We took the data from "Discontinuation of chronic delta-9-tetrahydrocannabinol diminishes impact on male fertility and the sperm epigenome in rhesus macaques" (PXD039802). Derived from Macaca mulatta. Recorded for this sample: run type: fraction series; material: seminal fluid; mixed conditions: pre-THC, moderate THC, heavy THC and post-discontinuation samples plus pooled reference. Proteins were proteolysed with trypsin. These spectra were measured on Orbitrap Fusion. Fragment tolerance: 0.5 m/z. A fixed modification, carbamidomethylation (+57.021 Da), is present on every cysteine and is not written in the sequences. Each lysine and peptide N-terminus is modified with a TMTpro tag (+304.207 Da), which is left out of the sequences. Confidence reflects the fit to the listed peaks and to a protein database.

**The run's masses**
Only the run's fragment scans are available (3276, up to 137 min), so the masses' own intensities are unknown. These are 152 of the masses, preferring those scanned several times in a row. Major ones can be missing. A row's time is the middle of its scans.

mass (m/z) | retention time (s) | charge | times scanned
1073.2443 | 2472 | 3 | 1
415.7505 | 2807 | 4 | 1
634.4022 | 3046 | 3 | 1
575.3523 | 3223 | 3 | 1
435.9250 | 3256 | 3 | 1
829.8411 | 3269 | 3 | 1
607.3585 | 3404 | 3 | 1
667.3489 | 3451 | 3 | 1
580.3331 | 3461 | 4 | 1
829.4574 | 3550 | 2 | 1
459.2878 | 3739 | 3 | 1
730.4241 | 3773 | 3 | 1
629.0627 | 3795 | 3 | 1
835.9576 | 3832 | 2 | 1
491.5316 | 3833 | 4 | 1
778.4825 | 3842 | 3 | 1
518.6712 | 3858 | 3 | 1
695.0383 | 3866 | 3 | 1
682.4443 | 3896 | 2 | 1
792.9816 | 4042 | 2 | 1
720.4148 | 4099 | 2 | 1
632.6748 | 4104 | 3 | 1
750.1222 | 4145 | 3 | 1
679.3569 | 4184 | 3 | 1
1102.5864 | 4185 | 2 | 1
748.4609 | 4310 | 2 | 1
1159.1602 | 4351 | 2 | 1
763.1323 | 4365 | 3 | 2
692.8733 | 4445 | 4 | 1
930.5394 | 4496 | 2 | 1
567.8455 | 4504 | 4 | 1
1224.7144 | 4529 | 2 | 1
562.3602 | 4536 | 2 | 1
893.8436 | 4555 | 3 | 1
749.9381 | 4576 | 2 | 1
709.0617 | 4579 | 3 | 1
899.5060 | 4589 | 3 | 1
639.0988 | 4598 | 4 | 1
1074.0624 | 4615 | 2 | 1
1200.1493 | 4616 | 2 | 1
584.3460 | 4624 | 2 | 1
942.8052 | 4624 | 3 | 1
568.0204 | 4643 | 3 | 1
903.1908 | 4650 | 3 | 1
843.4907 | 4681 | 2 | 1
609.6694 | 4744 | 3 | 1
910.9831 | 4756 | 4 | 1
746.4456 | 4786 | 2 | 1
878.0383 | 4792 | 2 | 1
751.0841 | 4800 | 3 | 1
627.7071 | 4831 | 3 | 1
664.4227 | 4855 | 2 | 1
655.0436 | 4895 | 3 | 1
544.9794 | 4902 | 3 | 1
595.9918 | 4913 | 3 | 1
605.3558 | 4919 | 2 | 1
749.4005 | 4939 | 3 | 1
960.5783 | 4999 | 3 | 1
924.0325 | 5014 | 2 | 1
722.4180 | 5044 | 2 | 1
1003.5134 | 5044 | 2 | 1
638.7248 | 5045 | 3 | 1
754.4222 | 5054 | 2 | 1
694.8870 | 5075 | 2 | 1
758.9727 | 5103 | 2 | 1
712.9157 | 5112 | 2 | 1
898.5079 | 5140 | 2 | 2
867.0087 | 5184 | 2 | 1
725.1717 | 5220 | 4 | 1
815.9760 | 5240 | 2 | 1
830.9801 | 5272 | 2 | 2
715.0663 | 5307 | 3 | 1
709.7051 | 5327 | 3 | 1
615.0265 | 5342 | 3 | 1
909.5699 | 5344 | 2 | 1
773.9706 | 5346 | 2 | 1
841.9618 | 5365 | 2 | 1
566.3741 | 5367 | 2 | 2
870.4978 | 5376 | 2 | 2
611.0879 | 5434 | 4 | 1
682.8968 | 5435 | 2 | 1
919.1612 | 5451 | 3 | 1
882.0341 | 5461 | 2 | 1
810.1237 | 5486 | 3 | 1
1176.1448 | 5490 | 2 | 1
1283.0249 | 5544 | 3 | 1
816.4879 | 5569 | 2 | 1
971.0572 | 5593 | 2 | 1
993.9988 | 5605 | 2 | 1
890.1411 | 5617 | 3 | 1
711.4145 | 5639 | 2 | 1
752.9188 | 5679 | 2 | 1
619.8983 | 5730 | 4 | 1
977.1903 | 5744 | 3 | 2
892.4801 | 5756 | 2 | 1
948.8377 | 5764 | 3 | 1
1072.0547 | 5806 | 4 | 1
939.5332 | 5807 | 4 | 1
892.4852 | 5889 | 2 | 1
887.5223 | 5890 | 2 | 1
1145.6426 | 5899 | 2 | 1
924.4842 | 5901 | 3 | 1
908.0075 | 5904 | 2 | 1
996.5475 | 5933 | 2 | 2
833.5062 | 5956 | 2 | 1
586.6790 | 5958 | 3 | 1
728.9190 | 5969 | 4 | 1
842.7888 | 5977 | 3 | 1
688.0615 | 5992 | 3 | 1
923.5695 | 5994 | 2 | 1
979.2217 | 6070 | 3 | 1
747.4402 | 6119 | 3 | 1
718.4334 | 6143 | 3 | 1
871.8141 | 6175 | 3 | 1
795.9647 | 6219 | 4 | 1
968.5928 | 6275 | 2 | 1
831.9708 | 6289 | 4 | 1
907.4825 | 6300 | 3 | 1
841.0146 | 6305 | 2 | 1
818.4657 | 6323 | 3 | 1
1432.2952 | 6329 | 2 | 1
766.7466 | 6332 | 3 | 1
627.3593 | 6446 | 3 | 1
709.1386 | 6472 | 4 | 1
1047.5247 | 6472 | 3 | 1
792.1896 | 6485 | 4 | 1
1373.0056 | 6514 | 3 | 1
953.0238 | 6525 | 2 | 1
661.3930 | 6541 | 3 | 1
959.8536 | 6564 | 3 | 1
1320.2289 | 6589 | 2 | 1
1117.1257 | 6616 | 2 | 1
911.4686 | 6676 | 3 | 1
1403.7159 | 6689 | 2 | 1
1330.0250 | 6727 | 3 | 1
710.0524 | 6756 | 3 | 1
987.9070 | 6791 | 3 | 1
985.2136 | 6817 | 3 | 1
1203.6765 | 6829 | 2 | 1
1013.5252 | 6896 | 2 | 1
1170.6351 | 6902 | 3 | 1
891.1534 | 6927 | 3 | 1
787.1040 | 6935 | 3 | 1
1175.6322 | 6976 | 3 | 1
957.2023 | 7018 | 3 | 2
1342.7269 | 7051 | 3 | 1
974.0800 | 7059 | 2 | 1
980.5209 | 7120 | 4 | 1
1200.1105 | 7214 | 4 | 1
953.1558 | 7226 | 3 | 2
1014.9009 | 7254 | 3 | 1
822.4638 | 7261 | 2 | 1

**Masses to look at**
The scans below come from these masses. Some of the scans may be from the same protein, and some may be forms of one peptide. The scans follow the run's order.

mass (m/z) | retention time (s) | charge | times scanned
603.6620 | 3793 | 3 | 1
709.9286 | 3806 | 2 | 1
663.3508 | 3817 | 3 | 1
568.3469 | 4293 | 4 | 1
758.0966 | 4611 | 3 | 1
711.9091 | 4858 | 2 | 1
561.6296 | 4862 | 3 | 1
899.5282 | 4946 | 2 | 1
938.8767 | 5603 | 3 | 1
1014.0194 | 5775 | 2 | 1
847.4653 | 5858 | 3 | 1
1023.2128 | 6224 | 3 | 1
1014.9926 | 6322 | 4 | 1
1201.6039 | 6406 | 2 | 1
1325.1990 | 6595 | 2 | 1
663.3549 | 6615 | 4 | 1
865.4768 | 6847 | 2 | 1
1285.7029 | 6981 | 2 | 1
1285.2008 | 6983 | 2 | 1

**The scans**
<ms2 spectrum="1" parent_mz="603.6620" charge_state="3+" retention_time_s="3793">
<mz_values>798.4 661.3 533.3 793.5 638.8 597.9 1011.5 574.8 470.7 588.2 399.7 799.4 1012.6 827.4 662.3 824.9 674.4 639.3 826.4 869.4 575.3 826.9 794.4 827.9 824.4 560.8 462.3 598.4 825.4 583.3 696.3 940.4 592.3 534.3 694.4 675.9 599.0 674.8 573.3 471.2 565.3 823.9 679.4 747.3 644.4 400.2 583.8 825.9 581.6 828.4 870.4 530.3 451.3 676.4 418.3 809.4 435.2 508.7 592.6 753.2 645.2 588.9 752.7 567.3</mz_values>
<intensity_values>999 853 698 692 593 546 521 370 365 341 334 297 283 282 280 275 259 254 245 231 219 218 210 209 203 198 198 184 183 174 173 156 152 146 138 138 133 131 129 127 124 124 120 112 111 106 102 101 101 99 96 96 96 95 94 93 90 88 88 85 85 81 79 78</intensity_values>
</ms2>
Ions assigned: y4 = 462.3, y5 = 533.3, y6 = 661.3, y7 = 798.4, y7^2+ = 399.7, y8 = 869.4, y8^2+ = 435.2, y9^2+ = 508.7, y13^2+ = 696.3, b1 = 418.3, b2 = 565.3, b4 = 679.4, b5 = 793.5, b6 = 940.4, b7 = 1011.5, b8^2+ = 574.8, b9^2+ = 638.8, b10^2+ = 674.4, precursor-H2O^3+ = 597.9, y5 13C = 534.3, y6 13C = 662.3, b5 13C = 794.4, y7 13C = 799.4, y8 13C = 870.4, b7 13C = 1012.6
Match: LFGGNFAHQASVTR - 99%
Protein: Tripeptidyl-peptidase 1 (TPP1, F7BXH4)

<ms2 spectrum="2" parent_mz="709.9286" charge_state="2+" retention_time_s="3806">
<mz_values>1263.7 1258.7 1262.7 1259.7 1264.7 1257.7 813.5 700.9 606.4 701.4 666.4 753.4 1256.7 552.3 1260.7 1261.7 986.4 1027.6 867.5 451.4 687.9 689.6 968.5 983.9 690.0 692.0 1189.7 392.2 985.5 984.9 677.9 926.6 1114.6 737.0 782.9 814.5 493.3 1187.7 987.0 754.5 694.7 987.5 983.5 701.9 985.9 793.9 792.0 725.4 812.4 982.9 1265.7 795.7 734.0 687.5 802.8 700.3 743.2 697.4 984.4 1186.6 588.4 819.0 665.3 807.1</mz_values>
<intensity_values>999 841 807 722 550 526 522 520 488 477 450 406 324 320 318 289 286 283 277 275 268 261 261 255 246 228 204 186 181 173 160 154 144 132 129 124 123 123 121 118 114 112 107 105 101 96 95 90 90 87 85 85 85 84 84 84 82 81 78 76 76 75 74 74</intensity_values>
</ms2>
Ions assigned: y1 = 451.4, y2 = 552.3, y3 = 666.4, y4 = 813.5, y5 = 926.6, y6 = 1027.6, b1 = 392.2, b2 = 493.3, b3 = 606.4, b4 = 753.4, b5 = 867.5, b6 = 968.5, b3-H2O = 588.4, a4 = 725.4, precursor-H2O^2+ = 700.9, b4 13C = 754.5, y4 13C = 814.5
Match: STLFNTK - 99%
Protein: Zona pellucida binding protein 2 (ZPBP2, F7HBH2)

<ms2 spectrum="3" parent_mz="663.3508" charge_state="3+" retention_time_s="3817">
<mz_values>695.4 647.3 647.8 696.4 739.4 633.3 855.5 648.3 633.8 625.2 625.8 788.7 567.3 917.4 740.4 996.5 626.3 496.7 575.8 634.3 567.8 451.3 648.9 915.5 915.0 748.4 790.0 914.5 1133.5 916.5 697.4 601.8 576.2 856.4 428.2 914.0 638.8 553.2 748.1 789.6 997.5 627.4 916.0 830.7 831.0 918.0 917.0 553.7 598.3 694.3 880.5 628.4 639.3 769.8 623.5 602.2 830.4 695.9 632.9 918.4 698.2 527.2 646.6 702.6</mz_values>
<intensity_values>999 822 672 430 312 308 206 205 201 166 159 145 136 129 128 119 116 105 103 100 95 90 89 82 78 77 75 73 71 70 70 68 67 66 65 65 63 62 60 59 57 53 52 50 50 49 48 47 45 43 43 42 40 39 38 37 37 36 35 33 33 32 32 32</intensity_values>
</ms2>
Ions assigned: y1 = 451.3, y3 = 695.4, y4 = 855.5, y5^2+ = 496.7, y7^2+ = 625.2, b4 = 739.4, b6 = 996.5, b7 = 1133.5, b7^2+ = 567.3, b8^2+ = 647.3, b9^2+ = 695.9, b4 13C = 740.4, y4 13C = 856.4, b6 13C = 997.5
Match: TYGLPCHCPFK - 99%
Protein: Ganglioside GM2 activator (GM2A, F6WMW1)

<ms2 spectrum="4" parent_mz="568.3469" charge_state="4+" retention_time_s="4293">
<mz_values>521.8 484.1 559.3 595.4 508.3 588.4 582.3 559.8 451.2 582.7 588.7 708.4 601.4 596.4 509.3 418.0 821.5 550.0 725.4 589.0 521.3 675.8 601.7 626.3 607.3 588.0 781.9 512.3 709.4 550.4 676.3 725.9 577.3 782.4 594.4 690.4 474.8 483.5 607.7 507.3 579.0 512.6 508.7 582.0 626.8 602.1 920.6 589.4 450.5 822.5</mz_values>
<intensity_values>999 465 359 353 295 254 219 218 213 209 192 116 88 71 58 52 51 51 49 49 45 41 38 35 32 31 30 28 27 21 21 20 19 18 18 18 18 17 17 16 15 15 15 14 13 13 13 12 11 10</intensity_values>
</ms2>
Ions assigned: y2 = 508.3, y3 = 595.4, y4 = 708.4, y5 = 821.5, b5^2+ = 626.3, b6^2+ = 675.8, b7^2+ = 725.4, b7^3+ = 484.1, b8^2+ = 781.9, b8^3+ = 521.8, b9^3+ = 559.3, b10^3+ = 588.4, y1 or b6^3+ = 451.2, y3 13C = 596.4, y5 13C = 822.5
Match: KDFDHVVLLSGK - 99%
Protein: ADAM metallopeptidase domain 7 (ADAM7, A0A5K1VF20)

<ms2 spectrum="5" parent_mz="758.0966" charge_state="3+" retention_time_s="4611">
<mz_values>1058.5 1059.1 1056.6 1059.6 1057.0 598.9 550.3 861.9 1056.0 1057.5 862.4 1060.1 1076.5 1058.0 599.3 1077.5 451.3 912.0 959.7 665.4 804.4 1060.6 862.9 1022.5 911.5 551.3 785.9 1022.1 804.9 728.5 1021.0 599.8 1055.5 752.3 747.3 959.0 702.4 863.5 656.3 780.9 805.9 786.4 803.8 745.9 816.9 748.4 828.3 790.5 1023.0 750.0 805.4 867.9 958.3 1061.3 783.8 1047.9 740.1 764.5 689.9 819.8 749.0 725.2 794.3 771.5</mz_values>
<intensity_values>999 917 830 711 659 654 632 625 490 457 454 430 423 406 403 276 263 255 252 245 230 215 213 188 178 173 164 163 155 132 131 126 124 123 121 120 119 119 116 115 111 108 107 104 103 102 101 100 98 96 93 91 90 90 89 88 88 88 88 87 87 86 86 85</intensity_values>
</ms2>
Ions assigned: y1 = 451.3, y2 = 550.3, y3 = 665.4, y4 = 764.5, y5^2+ = 598.9, y9^2+ = 785.9, b3 = 702.4, b7 = 1076.5, b9^2+ = 804.4, b10^2+ = 861.9, b11^2+ = 911.5, precursor-H2O^3+ = 752.3, y2 13C = 551.3, b7 13C = 1077.5
Match: SFYGMADKVDVK - 99%
Protein: Alpha-1,6-mannosyl-glycoprotein 2-beta-N-acetylglucosaminyltransferase (MGAT2, G7MXP7)

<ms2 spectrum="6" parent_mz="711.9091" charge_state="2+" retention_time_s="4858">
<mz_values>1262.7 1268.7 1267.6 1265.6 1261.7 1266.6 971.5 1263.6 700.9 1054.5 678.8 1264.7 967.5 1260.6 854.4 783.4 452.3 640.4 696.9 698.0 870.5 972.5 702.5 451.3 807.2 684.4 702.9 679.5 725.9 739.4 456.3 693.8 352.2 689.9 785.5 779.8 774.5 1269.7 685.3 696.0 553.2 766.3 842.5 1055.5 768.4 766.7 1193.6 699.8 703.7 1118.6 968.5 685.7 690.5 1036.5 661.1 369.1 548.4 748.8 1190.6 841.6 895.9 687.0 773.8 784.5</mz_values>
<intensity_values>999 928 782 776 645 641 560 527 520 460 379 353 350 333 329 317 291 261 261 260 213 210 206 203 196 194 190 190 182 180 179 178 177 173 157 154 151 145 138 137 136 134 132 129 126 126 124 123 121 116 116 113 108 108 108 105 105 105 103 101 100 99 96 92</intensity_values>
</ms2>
Ions assigned: y3 = 369.1, y4 = 456.3, y6 = 640.4, y7 = 739.4, y8 = 870.5, y9 = 971.5, b1 = 452.3, b2 = 553.2, b3 = 684.4, b4 = 783.4, b5 = 854.4, b6 = 967.5, b7 = 1054.5, y3-NH3 = 352.2, b7-H2O = 1036.5, precursor-H2O^2+ = 702.9, b4 13C = 784.5, b6 13C = 968.5, y9 13C = 972.5, b7 13C = 1055.5
Match: FTMVAISPPR - 99%
Protein: Alpha-1,6-mannosyl-glycoprotein 2-beta-N-acetylglucosaminyltransferase (MGAT2, G7MXP7)

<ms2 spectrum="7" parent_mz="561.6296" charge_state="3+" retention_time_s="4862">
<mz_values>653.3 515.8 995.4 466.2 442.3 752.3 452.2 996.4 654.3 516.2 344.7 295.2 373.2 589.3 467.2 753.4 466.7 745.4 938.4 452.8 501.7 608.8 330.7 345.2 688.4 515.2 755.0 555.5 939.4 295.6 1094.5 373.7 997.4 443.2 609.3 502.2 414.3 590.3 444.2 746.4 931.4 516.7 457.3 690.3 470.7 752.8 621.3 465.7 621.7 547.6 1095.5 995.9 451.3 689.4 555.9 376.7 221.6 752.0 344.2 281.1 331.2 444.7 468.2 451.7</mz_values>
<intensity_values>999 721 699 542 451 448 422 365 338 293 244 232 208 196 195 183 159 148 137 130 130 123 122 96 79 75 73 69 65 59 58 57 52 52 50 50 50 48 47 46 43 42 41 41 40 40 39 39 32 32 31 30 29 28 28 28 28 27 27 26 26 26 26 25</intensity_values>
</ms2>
Ions assigned: y3 = 467.2, y4 = 653.3, y5 = 752.3, y5^2+ = 376.7, y6 = 938.4, y7 = 995.4, y8 = 1094.5, y9^2+ = 621.3, b1 = 442.3, b1^2+ = 221.6, b2 = 589.3, b2^2+ = 295.2, b3 = 688.4, b3^2+ = 344.7, b4 = 745.4, b4^2+ = 373.2, b5 = 931.4, b5^2+ = 466.2, b6^2+ = 515.8, b7^2+ = 608.8, b8^2+ = 690.3, b9^2+ = 755.0, a1 = 414.3, b1 13C = 443.2, y3 13C = 468.2, b2 13C = 590.3, y4 13C = 654.3, b3 13C = 689.4, b4 13C = 746.4, y6 13C = 939.4, y8 13C = 1095.5
Match: HFVGWVWYER - 99%
Protein: Beta-glucuronidase (GUSB, H9YYQ3)

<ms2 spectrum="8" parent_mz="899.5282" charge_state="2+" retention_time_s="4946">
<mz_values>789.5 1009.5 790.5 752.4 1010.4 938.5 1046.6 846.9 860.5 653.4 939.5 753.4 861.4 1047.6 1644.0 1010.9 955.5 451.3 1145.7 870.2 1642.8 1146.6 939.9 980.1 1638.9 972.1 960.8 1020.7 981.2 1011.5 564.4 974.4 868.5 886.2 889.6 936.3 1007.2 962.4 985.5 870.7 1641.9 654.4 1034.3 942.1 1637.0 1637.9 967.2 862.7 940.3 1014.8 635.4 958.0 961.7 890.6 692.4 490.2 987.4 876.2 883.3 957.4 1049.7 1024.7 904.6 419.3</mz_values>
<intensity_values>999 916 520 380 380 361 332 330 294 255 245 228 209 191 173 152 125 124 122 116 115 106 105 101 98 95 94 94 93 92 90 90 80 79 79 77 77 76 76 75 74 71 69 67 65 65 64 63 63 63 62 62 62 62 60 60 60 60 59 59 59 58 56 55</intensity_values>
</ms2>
Ions assigned: y1 = 451.3, y2 = 564.4, y4 = 692.4, y5 = 789.5, y6 = 860.5, y7 = 1046.6, y8 = 1145.7, b1 = 419.3, b2 = 490.2, b3 = 653.4, b4 = 752.4, b5 = 938.5, b6 = 1009.5, b3 13C = 654.4, b4 13C = 753.4, y5 13C = 790.5, y6 13C = 861.4, b5 13C = 939.5, b6 13C = 1010.4, y7 13C = 1047.6
Match: NAYVWAPGALK - 99%
Protein: Epididymal protein 3A (EDDM3A, F7AJB1)

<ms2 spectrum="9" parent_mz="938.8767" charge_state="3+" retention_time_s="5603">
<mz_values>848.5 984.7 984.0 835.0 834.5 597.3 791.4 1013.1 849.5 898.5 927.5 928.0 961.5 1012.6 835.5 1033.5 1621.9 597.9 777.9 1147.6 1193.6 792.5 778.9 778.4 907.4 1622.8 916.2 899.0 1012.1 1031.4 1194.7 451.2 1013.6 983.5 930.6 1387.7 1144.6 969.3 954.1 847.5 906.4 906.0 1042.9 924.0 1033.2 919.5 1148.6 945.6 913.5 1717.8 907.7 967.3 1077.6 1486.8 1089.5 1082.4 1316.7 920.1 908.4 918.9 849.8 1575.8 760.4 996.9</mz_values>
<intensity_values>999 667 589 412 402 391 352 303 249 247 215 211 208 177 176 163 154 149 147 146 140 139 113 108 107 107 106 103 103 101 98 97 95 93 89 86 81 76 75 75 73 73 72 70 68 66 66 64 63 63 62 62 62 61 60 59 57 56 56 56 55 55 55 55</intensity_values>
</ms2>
Ions assigned: y1 = 451.2, y4 = 791.4, y5 = 848.5, y6 = 961.5, y7 = 1147.6, y11 = 1621.9, b5 = 1193.6, b5^2+ = 597.3, b8^2+ = 777.9, b9^2+ = 835.0, b10^2+ = 927.5, b11^2+ = 984.0, b12^2+ = 1012.6, y4 13C = 792.5, y7 13C = 1148.6, b5 13C = 1194.7, y11 13C = 1622.8
Match: KEIVDPTYLWIGPNEK - 99%
Protein: Zona pellucida binding protein 2 (ZPBP2, F7HBH2)

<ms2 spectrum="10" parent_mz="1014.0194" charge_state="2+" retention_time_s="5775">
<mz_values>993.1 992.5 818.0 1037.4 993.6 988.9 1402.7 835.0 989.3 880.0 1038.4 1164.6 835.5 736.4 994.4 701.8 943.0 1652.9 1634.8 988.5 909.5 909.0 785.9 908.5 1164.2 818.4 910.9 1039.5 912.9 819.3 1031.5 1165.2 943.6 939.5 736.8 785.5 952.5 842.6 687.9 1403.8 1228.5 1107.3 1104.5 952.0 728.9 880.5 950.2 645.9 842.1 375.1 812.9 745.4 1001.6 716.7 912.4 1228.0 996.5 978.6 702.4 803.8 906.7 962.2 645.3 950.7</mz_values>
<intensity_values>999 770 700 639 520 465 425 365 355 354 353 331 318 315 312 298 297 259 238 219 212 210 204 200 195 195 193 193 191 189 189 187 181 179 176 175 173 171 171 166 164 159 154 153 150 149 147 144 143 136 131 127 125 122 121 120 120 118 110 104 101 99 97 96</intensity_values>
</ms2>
Ions assigned: y4 = 375.1, b6 = 1104.5, b9 = 1402.7, b10^2+ = 745.4, b11 = 1652.9, b11-H2O = 1634.8, b9 13C = 1403.8
Match: WIYTHVQGISYPAGM - 65%; SAPTPCAPAPGAPCRGR - 5%
Protein: ADAM metallopeptidase domain 7 (ADAM7, A0A5K1VF20), if the peptide is right

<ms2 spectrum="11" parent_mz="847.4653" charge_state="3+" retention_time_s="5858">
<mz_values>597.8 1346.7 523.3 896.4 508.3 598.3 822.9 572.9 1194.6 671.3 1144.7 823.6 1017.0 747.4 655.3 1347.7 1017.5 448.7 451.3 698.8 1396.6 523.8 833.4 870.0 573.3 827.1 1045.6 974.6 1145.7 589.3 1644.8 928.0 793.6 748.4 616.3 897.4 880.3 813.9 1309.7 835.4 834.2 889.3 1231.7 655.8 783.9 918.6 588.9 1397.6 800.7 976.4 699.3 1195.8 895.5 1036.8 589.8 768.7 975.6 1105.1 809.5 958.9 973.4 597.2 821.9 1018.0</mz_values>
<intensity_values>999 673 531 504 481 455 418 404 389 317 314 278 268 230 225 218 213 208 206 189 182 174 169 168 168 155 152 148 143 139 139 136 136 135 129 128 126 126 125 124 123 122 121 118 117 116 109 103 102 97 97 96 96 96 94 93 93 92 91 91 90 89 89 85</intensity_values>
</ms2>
Ions assigned: y1 = 451.3, y2 = 508.3, y3 = 671.3, y5 = 896.4, y5^2+ = 448.7, y8 = 1194.6, y8^2+ = 597.8, y9 = 1309.7, y9^2+ = 655.3, y10 = 1396.6, y10^2+ = 698.8, y12^2+ = 783.9, b4 = 747.4, b6 = 974.6, b7 = 1045.6, b7^2+ = 523.3, b8 = 1144.7, b8^2+ = 572.9, b9 = 1231.7, b10 = 1346.7, b13 = 1644.8, b13^2+ = 822.9, b16^2+ = 1017.0, b13-H2O^2+ = 813.9, b3-H2O or b9^2+ = 616.3, b6 13C = 975.6, b8 13C = 1145.7, y8 13C = 1195.8, b10 13C = 1347.7, y10 13C = 1397.6
Match: LSELVQAVSDPNSPQYGK - 99%
Protein: Tripeptidyl-peptidase 1 (TPP1, F7BXH4)

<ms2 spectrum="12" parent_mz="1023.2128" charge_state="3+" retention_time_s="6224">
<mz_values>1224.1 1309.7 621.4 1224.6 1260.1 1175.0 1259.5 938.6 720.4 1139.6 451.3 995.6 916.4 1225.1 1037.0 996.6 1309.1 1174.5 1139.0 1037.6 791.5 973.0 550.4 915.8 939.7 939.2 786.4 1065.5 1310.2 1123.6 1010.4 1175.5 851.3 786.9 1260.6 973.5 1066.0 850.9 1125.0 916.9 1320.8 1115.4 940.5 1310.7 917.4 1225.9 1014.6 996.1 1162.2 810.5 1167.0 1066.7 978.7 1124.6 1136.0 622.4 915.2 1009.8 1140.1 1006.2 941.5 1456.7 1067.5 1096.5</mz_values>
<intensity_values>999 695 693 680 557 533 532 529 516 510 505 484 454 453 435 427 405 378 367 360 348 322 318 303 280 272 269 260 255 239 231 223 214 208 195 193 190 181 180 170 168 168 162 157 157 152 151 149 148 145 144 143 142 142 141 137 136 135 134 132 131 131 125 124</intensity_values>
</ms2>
Ions assigned: y1 = 451.3, y2 = 550.4, y3 = 621.4, y4 = 720.4, y5 = 791.5, y6 = 938.6, y7 = 995.6, y8 = 1123.6, y14^2+ = 915.2, b5 = 810.5, b11 = 1456.7, b12^2+ = 786.4, b13^2+ = 851.3, b14^2+ = 916.4, b15^2+ = 973.0, b16^2+ = 1037.0, b17^2+ = 1065.5, b18^2+ = 1139.0, b19^2+ = 1175.0, b20^2+ = 1224.1, b21^2+ = 1260.1, b22^2+ = 1309.7, y3 13C = 622.4, y8 13C = 1124.6
Match: VVGIHMQGLGCDEMLQGFAVAVK - 99%
Protein: Glutathione reductase (GSR, A0A1D5QYN2)

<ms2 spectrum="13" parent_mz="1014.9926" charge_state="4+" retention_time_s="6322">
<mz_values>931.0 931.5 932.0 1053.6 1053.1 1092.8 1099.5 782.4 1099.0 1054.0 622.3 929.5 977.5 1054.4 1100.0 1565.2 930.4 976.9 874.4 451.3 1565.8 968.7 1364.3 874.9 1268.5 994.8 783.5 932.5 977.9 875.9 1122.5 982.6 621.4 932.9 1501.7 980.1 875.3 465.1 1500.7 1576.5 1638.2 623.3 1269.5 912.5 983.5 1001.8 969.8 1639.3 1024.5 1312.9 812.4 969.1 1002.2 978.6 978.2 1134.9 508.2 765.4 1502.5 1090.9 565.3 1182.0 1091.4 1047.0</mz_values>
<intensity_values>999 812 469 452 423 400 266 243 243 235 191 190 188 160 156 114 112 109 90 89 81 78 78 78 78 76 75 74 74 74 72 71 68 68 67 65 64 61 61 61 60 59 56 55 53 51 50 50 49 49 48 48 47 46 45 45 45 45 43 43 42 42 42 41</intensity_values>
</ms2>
Ions assigned: y1 = 451.3, y3 = 622.3, y4 = 782.4, y5 = 929.5, y13^2+ = 976.9, y15^2+ = 1099.5, b9^2+ = 874.4, b10^2+ = 931.0, b12^2+ = 1053.6, b19^2+ = 1500.7, b21^2+ = 1638.2, y4-NH3 = 765.4, y5-NH3 = 912.5, b13-H2O^2+ = 1092.8, y3 13C = 623.3, y4 13C = 783.5, y5 13C = 930.4
Match: DYKPTCM(ox)LNIPFPCNFDDFQFCGNK - 99%
Protein: ADAM metallopeptidase domain 7 (ADAM7, A0A5K1VF20)

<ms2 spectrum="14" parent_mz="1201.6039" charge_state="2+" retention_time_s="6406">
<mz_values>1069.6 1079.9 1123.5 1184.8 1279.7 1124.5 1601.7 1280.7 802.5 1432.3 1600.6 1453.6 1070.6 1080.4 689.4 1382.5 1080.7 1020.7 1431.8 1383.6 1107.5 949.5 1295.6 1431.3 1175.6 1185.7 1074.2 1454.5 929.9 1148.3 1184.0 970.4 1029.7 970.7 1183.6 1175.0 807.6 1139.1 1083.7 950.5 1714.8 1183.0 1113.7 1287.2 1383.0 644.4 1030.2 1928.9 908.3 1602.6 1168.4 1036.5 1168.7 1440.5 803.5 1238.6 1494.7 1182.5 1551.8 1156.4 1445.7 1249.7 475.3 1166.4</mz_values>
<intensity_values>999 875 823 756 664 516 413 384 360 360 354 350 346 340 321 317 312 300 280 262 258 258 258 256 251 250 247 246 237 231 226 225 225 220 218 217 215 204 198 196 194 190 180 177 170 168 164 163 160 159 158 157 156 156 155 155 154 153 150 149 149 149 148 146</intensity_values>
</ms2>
Ions assigned: y8 = 908.3, y10 = 1036.5, y11 = 1123.5, y12 = 1238.6, y13 = 1295.6, y14 = 1382.5, y15 = 1453.6, y16 = 1600.6, b2 = 475.3, b4 = 689.4, b5 = 802.5, b6 = 949.5, b7 = 1020.7, b8 = 1107.5, b10 = 1279.7, b13 = 1494.7, b14 = 1551.8, b5 13C = 803.5, b6 13C = 950.5, y11 13C = 1124.5, b10 13C = 1280.7, y15 13C = 1454.5, y16 13C = 1601.7
Match: GLTLLFASGDSGAGCWSVSGR - 99%
Protein: Tripeptidyl-peptidase 1 (TPP1, F7BXH4)

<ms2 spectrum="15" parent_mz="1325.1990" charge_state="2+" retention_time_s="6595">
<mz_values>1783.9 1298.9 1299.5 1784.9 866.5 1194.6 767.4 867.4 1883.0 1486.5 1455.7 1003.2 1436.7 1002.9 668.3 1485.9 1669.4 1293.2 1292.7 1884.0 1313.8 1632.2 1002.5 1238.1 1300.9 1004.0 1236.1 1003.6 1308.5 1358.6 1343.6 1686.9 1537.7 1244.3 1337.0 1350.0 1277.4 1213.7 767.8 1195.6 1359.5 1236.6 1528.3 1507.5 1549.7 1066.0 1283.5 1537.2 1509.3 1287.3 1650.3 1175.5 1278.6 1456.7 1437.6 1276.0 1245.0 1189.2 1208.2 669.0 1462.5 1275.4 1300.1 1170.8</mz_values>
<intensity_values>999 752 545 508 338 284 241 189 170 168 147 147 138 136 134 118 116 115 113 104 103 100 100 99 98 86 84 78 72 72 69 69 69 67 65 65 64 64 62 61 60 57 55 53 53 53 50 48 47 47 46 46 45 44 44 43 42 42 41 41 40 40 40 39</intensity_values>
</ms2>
Ions assigned: y10 = 1194.6, y12 = 1436.7, y13 = 1549.7, y14 = 1686.9, y15 = 1783.9, y16 = 1883.0, b3 = 668.3, b4 = 767.4, b5 = 866.5, b8 = 1213.7, b10 = 1455.7, b19^2+ = 1238.1, b5 13C = 867.4, y12 13C = 1437.6, b10 13C = 1456.7, y15 13C = 1784.9, y16 13C = 1884.0
Match: SEFVVPHLELPSWLTTGNYR - 90%
Protein: Ganglioside GM2 activator (GM2A, F6WMW1)

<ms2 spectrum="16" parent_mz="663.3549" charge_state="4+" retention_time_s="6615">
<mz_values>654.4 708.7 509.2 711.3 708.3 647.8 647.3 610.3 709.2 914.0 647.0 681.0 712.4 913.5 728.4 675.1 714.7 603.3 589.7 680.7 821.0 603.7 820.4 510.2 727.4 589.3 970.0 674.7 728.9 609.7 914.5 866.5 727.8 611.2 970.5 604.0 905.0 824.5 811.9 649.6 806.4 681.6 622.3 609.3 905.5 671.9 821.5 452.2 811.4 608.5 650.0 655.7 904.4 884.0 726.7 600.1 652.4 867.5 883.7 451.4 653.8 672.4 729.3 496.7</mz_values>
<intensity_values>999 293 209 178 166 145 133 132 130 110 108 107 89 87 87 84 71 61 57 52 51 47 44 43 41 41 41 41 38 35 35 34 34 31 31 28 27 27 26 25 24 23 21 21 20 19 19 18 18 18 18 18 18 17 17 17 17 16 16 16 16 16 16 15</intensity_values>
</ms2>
Ions assigned: y4 = 509.2, y5 = 610.3, y6 = 711.3, y7 = 824.5, y11^2+ = 654.4, b5 = 866.5, b10^2+ = 728.4, b12^2+ = 820.4, b13^2+ = 914.0, b14^2+ = 970.0, y7-H2O = 806.4, y4 13C = 510.2, y5 13C = 611.2, y6 13C = 712.4, b5 13C = 867.5
Match: SEFVVPHLELPSWLTTGNYR isolated at M+1 - 90%
Protein: Ganglioside GM2 activator (GM2A, F6WMW1)

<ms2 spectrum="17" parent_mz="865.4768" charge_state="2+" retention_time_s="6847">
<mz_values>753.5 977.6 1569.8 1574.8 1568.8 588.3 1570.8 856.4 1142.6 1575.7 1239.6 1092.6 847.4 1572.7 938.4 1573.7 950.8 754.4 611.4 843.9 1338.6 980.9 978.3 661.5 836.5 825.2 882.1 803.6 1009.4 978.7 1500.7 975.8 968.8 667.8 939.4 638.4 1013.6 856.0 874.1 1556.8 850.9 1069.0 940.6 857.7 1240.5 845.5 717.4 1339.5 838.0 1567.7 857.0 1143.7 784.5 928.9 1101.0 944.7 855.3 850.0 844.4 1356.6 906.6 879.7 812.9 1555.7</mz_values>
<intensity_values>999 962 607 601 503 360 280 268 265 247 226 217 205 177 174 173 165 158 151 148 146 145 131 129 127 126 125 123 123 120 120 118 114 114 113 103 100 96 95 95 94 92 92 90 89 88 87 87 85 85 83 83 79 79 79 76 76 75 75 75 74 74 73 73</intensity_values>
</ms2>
Ions assigned: y6 = 588.3, y7 = 717.4, y9 = 977.6, y10 = 1092.6, y11 = 1239.6, b3 = 638.4, b4 = 753.5, b6 = 1013.6, b7 = 1142.6, b9 = 1356.6, b12 = 1555.7, y8-NH3 = 847.4, y12 or b9-H2O = 1338.6, precursor-H2O^2+ = 856.4, b4 13C = 754.4, b7 13C = 1143.7, y11 13C = 1240.5
Match: SVFDIFELTGAAR - 99%
Protein: Thrombospondin-1 (THBS1, F6WIY2)

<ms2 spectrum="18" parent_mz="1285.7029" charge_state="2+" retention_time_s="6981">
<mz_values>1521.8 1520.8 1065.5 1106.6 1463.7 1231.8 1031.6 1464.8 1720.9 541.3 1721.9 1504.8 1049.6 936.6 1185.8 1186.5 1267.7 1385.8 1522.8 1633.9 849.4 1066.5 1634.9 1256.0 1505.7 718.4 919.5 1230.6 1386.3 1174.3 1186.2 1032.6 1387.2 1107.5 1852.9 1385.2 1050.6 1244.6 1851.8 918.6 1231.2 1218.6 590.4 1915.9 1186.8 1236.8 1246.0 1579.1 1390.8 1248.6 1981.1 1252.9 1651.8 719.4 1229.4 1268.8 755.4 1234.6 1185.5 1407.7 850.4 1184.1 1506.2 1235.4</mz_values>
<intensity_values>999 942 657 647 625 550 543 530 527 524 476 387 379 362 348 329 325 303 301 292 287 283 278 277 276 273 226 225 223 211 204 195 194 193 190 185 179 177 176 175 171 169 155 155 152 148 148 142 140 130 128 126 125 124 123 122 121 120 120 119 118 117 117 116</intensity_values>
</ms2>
Ions assigned: y5 = 541.3, y7 = 755.4, y9 = 1065.5, y11 = 1267.7, y13 = 1463.7, y14 = 1520.8, y16 = 1720.9, y17 = 1851.8, b3 = 590.4, b4 = 718.4, b5 = 849.4, b6 = 936.6, b7 = 1049.6, b8 = 1106.6, b12 = 1504.8, b13 = 1651.8, b15 = 1915.9, b6-NH3 = 919.5, b7-H2O = 1031.6, y8 or b6-H2O = 918.6, y15 or b13-H2O = 1633.9, b4 13C = 719.4, b5 13C = 850.4, b7 13C = 1050.6, y9 13C = 1066.5, b8 13C = 1107.5, y11 13C = 1268.8, y13 13C = 1464.8, b12 13C = 1505.7, y14 13C = 1521.8, y16 13C = 1721.9, y17 13C = 1852.9
Match: LTAQMSLGPVSDFYTLPVGIR isolated at M+1 - 99%
Protein: Beta-glucuronidase (GUSB, H9YYQ3)

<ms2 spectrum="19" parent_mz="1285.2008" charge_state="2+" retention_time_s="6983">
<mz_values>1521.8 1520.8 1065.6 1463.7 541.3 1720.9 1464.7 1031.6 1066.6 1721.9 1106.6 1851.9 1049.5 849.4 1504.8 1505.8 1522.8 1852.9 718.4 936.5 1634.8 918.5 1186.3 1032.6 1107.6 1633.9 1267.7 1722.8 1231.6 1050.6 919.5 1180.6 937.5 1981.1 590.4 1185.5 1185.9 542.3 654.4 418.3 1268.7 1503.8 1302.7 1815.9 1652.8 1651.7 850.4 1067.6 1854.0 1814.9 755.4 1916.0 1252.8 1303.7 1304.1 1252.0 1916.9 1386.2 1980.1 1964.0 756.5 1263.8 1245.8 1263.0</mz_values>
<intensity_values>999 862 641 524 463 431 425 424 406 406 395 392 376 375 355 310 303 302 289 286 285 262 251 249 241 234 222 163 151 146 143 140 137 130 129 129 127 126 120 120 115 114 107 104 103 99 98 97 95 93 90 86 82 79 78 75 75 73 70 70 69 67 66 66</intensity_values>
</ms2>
Ions assigned: y5 = 541.3, y6 = 654.4, y7 = 755.4, y9 = 1065.6, y10 = 1180.6, y11 = 1267.7, y13 = 1463.7, y14 = 1520.8, y15 = 1633.9, y16 = 1720.9, y17 = 1851.9, y18 = 1980.1, b1 = 418.3, b3 = 590.4, b4 = 718.4, b5 = 849.4, b6 = 936.5, b7 = 1049.5, b8 = 1106.6, b10 = 1302.7, b12 = 1504.8, b13 = 1651.7, b14 = 1814.9, b15 = 1916.0, y14-NH3 = 1503.8, b7-H2O = 1031.6, b13-NH3 = 1634.8, y8 or b6-H2O = 918.5, y5 13C = 542.3, b5 13C = 850.4, b6 13C = 937.5, b7 13C = 1050.6, y9 13C = 1066.6, b8 13C = 1107.6, y11 13C = 1268.7, b10 13C = 1303.7, y13 13C = 1464.7, b12 13C = 1505.8, y14 13C = 1521.8, b13 13C = 1652.8, y16 13C = 1721.9, b14 13C = 1815.9, y17 13C = 1852.9, b15 13C = 1916.9
Match: LTAQMSLGPVSDFYTLPVGIR - 99%
Protein: Beta-glucuronidase (GUSB, H9YYQ3)

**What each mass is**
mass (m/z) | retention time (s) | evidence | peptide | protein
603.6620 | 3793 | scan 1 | LFGGNFAHQASVTR | TPP1
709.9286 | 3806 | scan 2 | STLFNTK | ZPBP2
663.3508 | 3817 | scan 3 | TYGLPCHCPFK | GM2A
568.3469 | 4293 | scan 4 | KDFDHVVLLSGK | ADAM7
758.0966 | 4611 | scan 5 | SFYGMADKVDVK | MGAT2
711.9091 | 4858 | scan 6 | FTMVAISPPR | MGAT2
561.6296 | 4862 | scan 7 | HFVGWVWYER | GUSB
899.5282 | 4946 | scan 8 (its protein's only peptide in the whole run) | NAYVWAPGALK | EDDM3A (rests on one peptide)
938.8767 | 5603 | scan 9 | KEIVDPTYLWIGPNEK | ZPBP2
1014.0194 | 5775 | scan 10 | WIYTHVQGISYPAGM (uncertain) | ADAM7, if the peptide is right
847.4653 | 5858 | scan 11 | LSELVQAVSDPNSPQYGK | TPP1
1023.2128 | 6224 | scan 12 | VVGIHMQGLGCDEMLQGFAVAVK | GSR
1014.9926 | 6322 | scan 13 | DYKPTCM(ox)LNIPFPCNFDDFQFCGNK | ADAM7
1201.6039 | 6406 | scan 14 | GLTLLFASGDSGAGCWSVSGR | TPP1
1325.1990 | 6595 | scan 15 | SEFVVPHLELPSWLTTGNYR | GM2A
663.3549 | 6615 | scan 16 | SEFVVPHLELPSWLTTGNYR isolated at M+1 | GM2A
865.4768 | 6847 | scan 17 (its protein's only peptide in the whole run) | SVFDIFELTGAAR | THBS1 (rests on one peptide)
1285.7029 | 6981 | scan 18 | LTAQMSLGPVSDFYTLPVGIR isolated at M+1 | GUSB
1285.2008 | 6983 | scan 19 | LTAQMSLGPVSDFYTLPVGIR | GUSB

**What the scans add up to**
- Scans 1, 11 and 14: 3 peptides of Tripeptidyl-peptidase 1 (TPP1, F7BXH4). These scans cover residues 70-87, 255-268 and 360-380 of its 572 residues.
- Scans 2 and 9: 2 peptides of Zona pellucida binding protein 2 (ZPBP2, F7HBH2). These scans cover residues 23-29 and 63-78 of its 337 residues.
- Scans 3, 15 and 16: 2 peptides of Ganglioside GM2 activator (GM2A, F6WMW1). These scans cover residues 165-175 and 184-203 of its 227 residues.
- Scans 4 and 13: 2 peptides of ADAM metallopeptidase domain 7 (ADAM7, A0A5K1VF20). These scans cover residues 283-294 and 384-408 of its 776 residues. Scan 10 may belong here too.
- Scans 5 and 6: 2 peptides of Alpha-1,6-mannosyl-glycoprotein 2-beta-N-acetylglucosaminyltransferase (MGAT2, G7MXP7). These scans cover residues 299-310 and 417-426 of its 447 residues.
- Scans 7, 18 and 19: 2 peptides of Beta-glucuronidase (GUSB, H9YYQ3). These scans cover residues 94-103 and 307-327 of its 651 residues.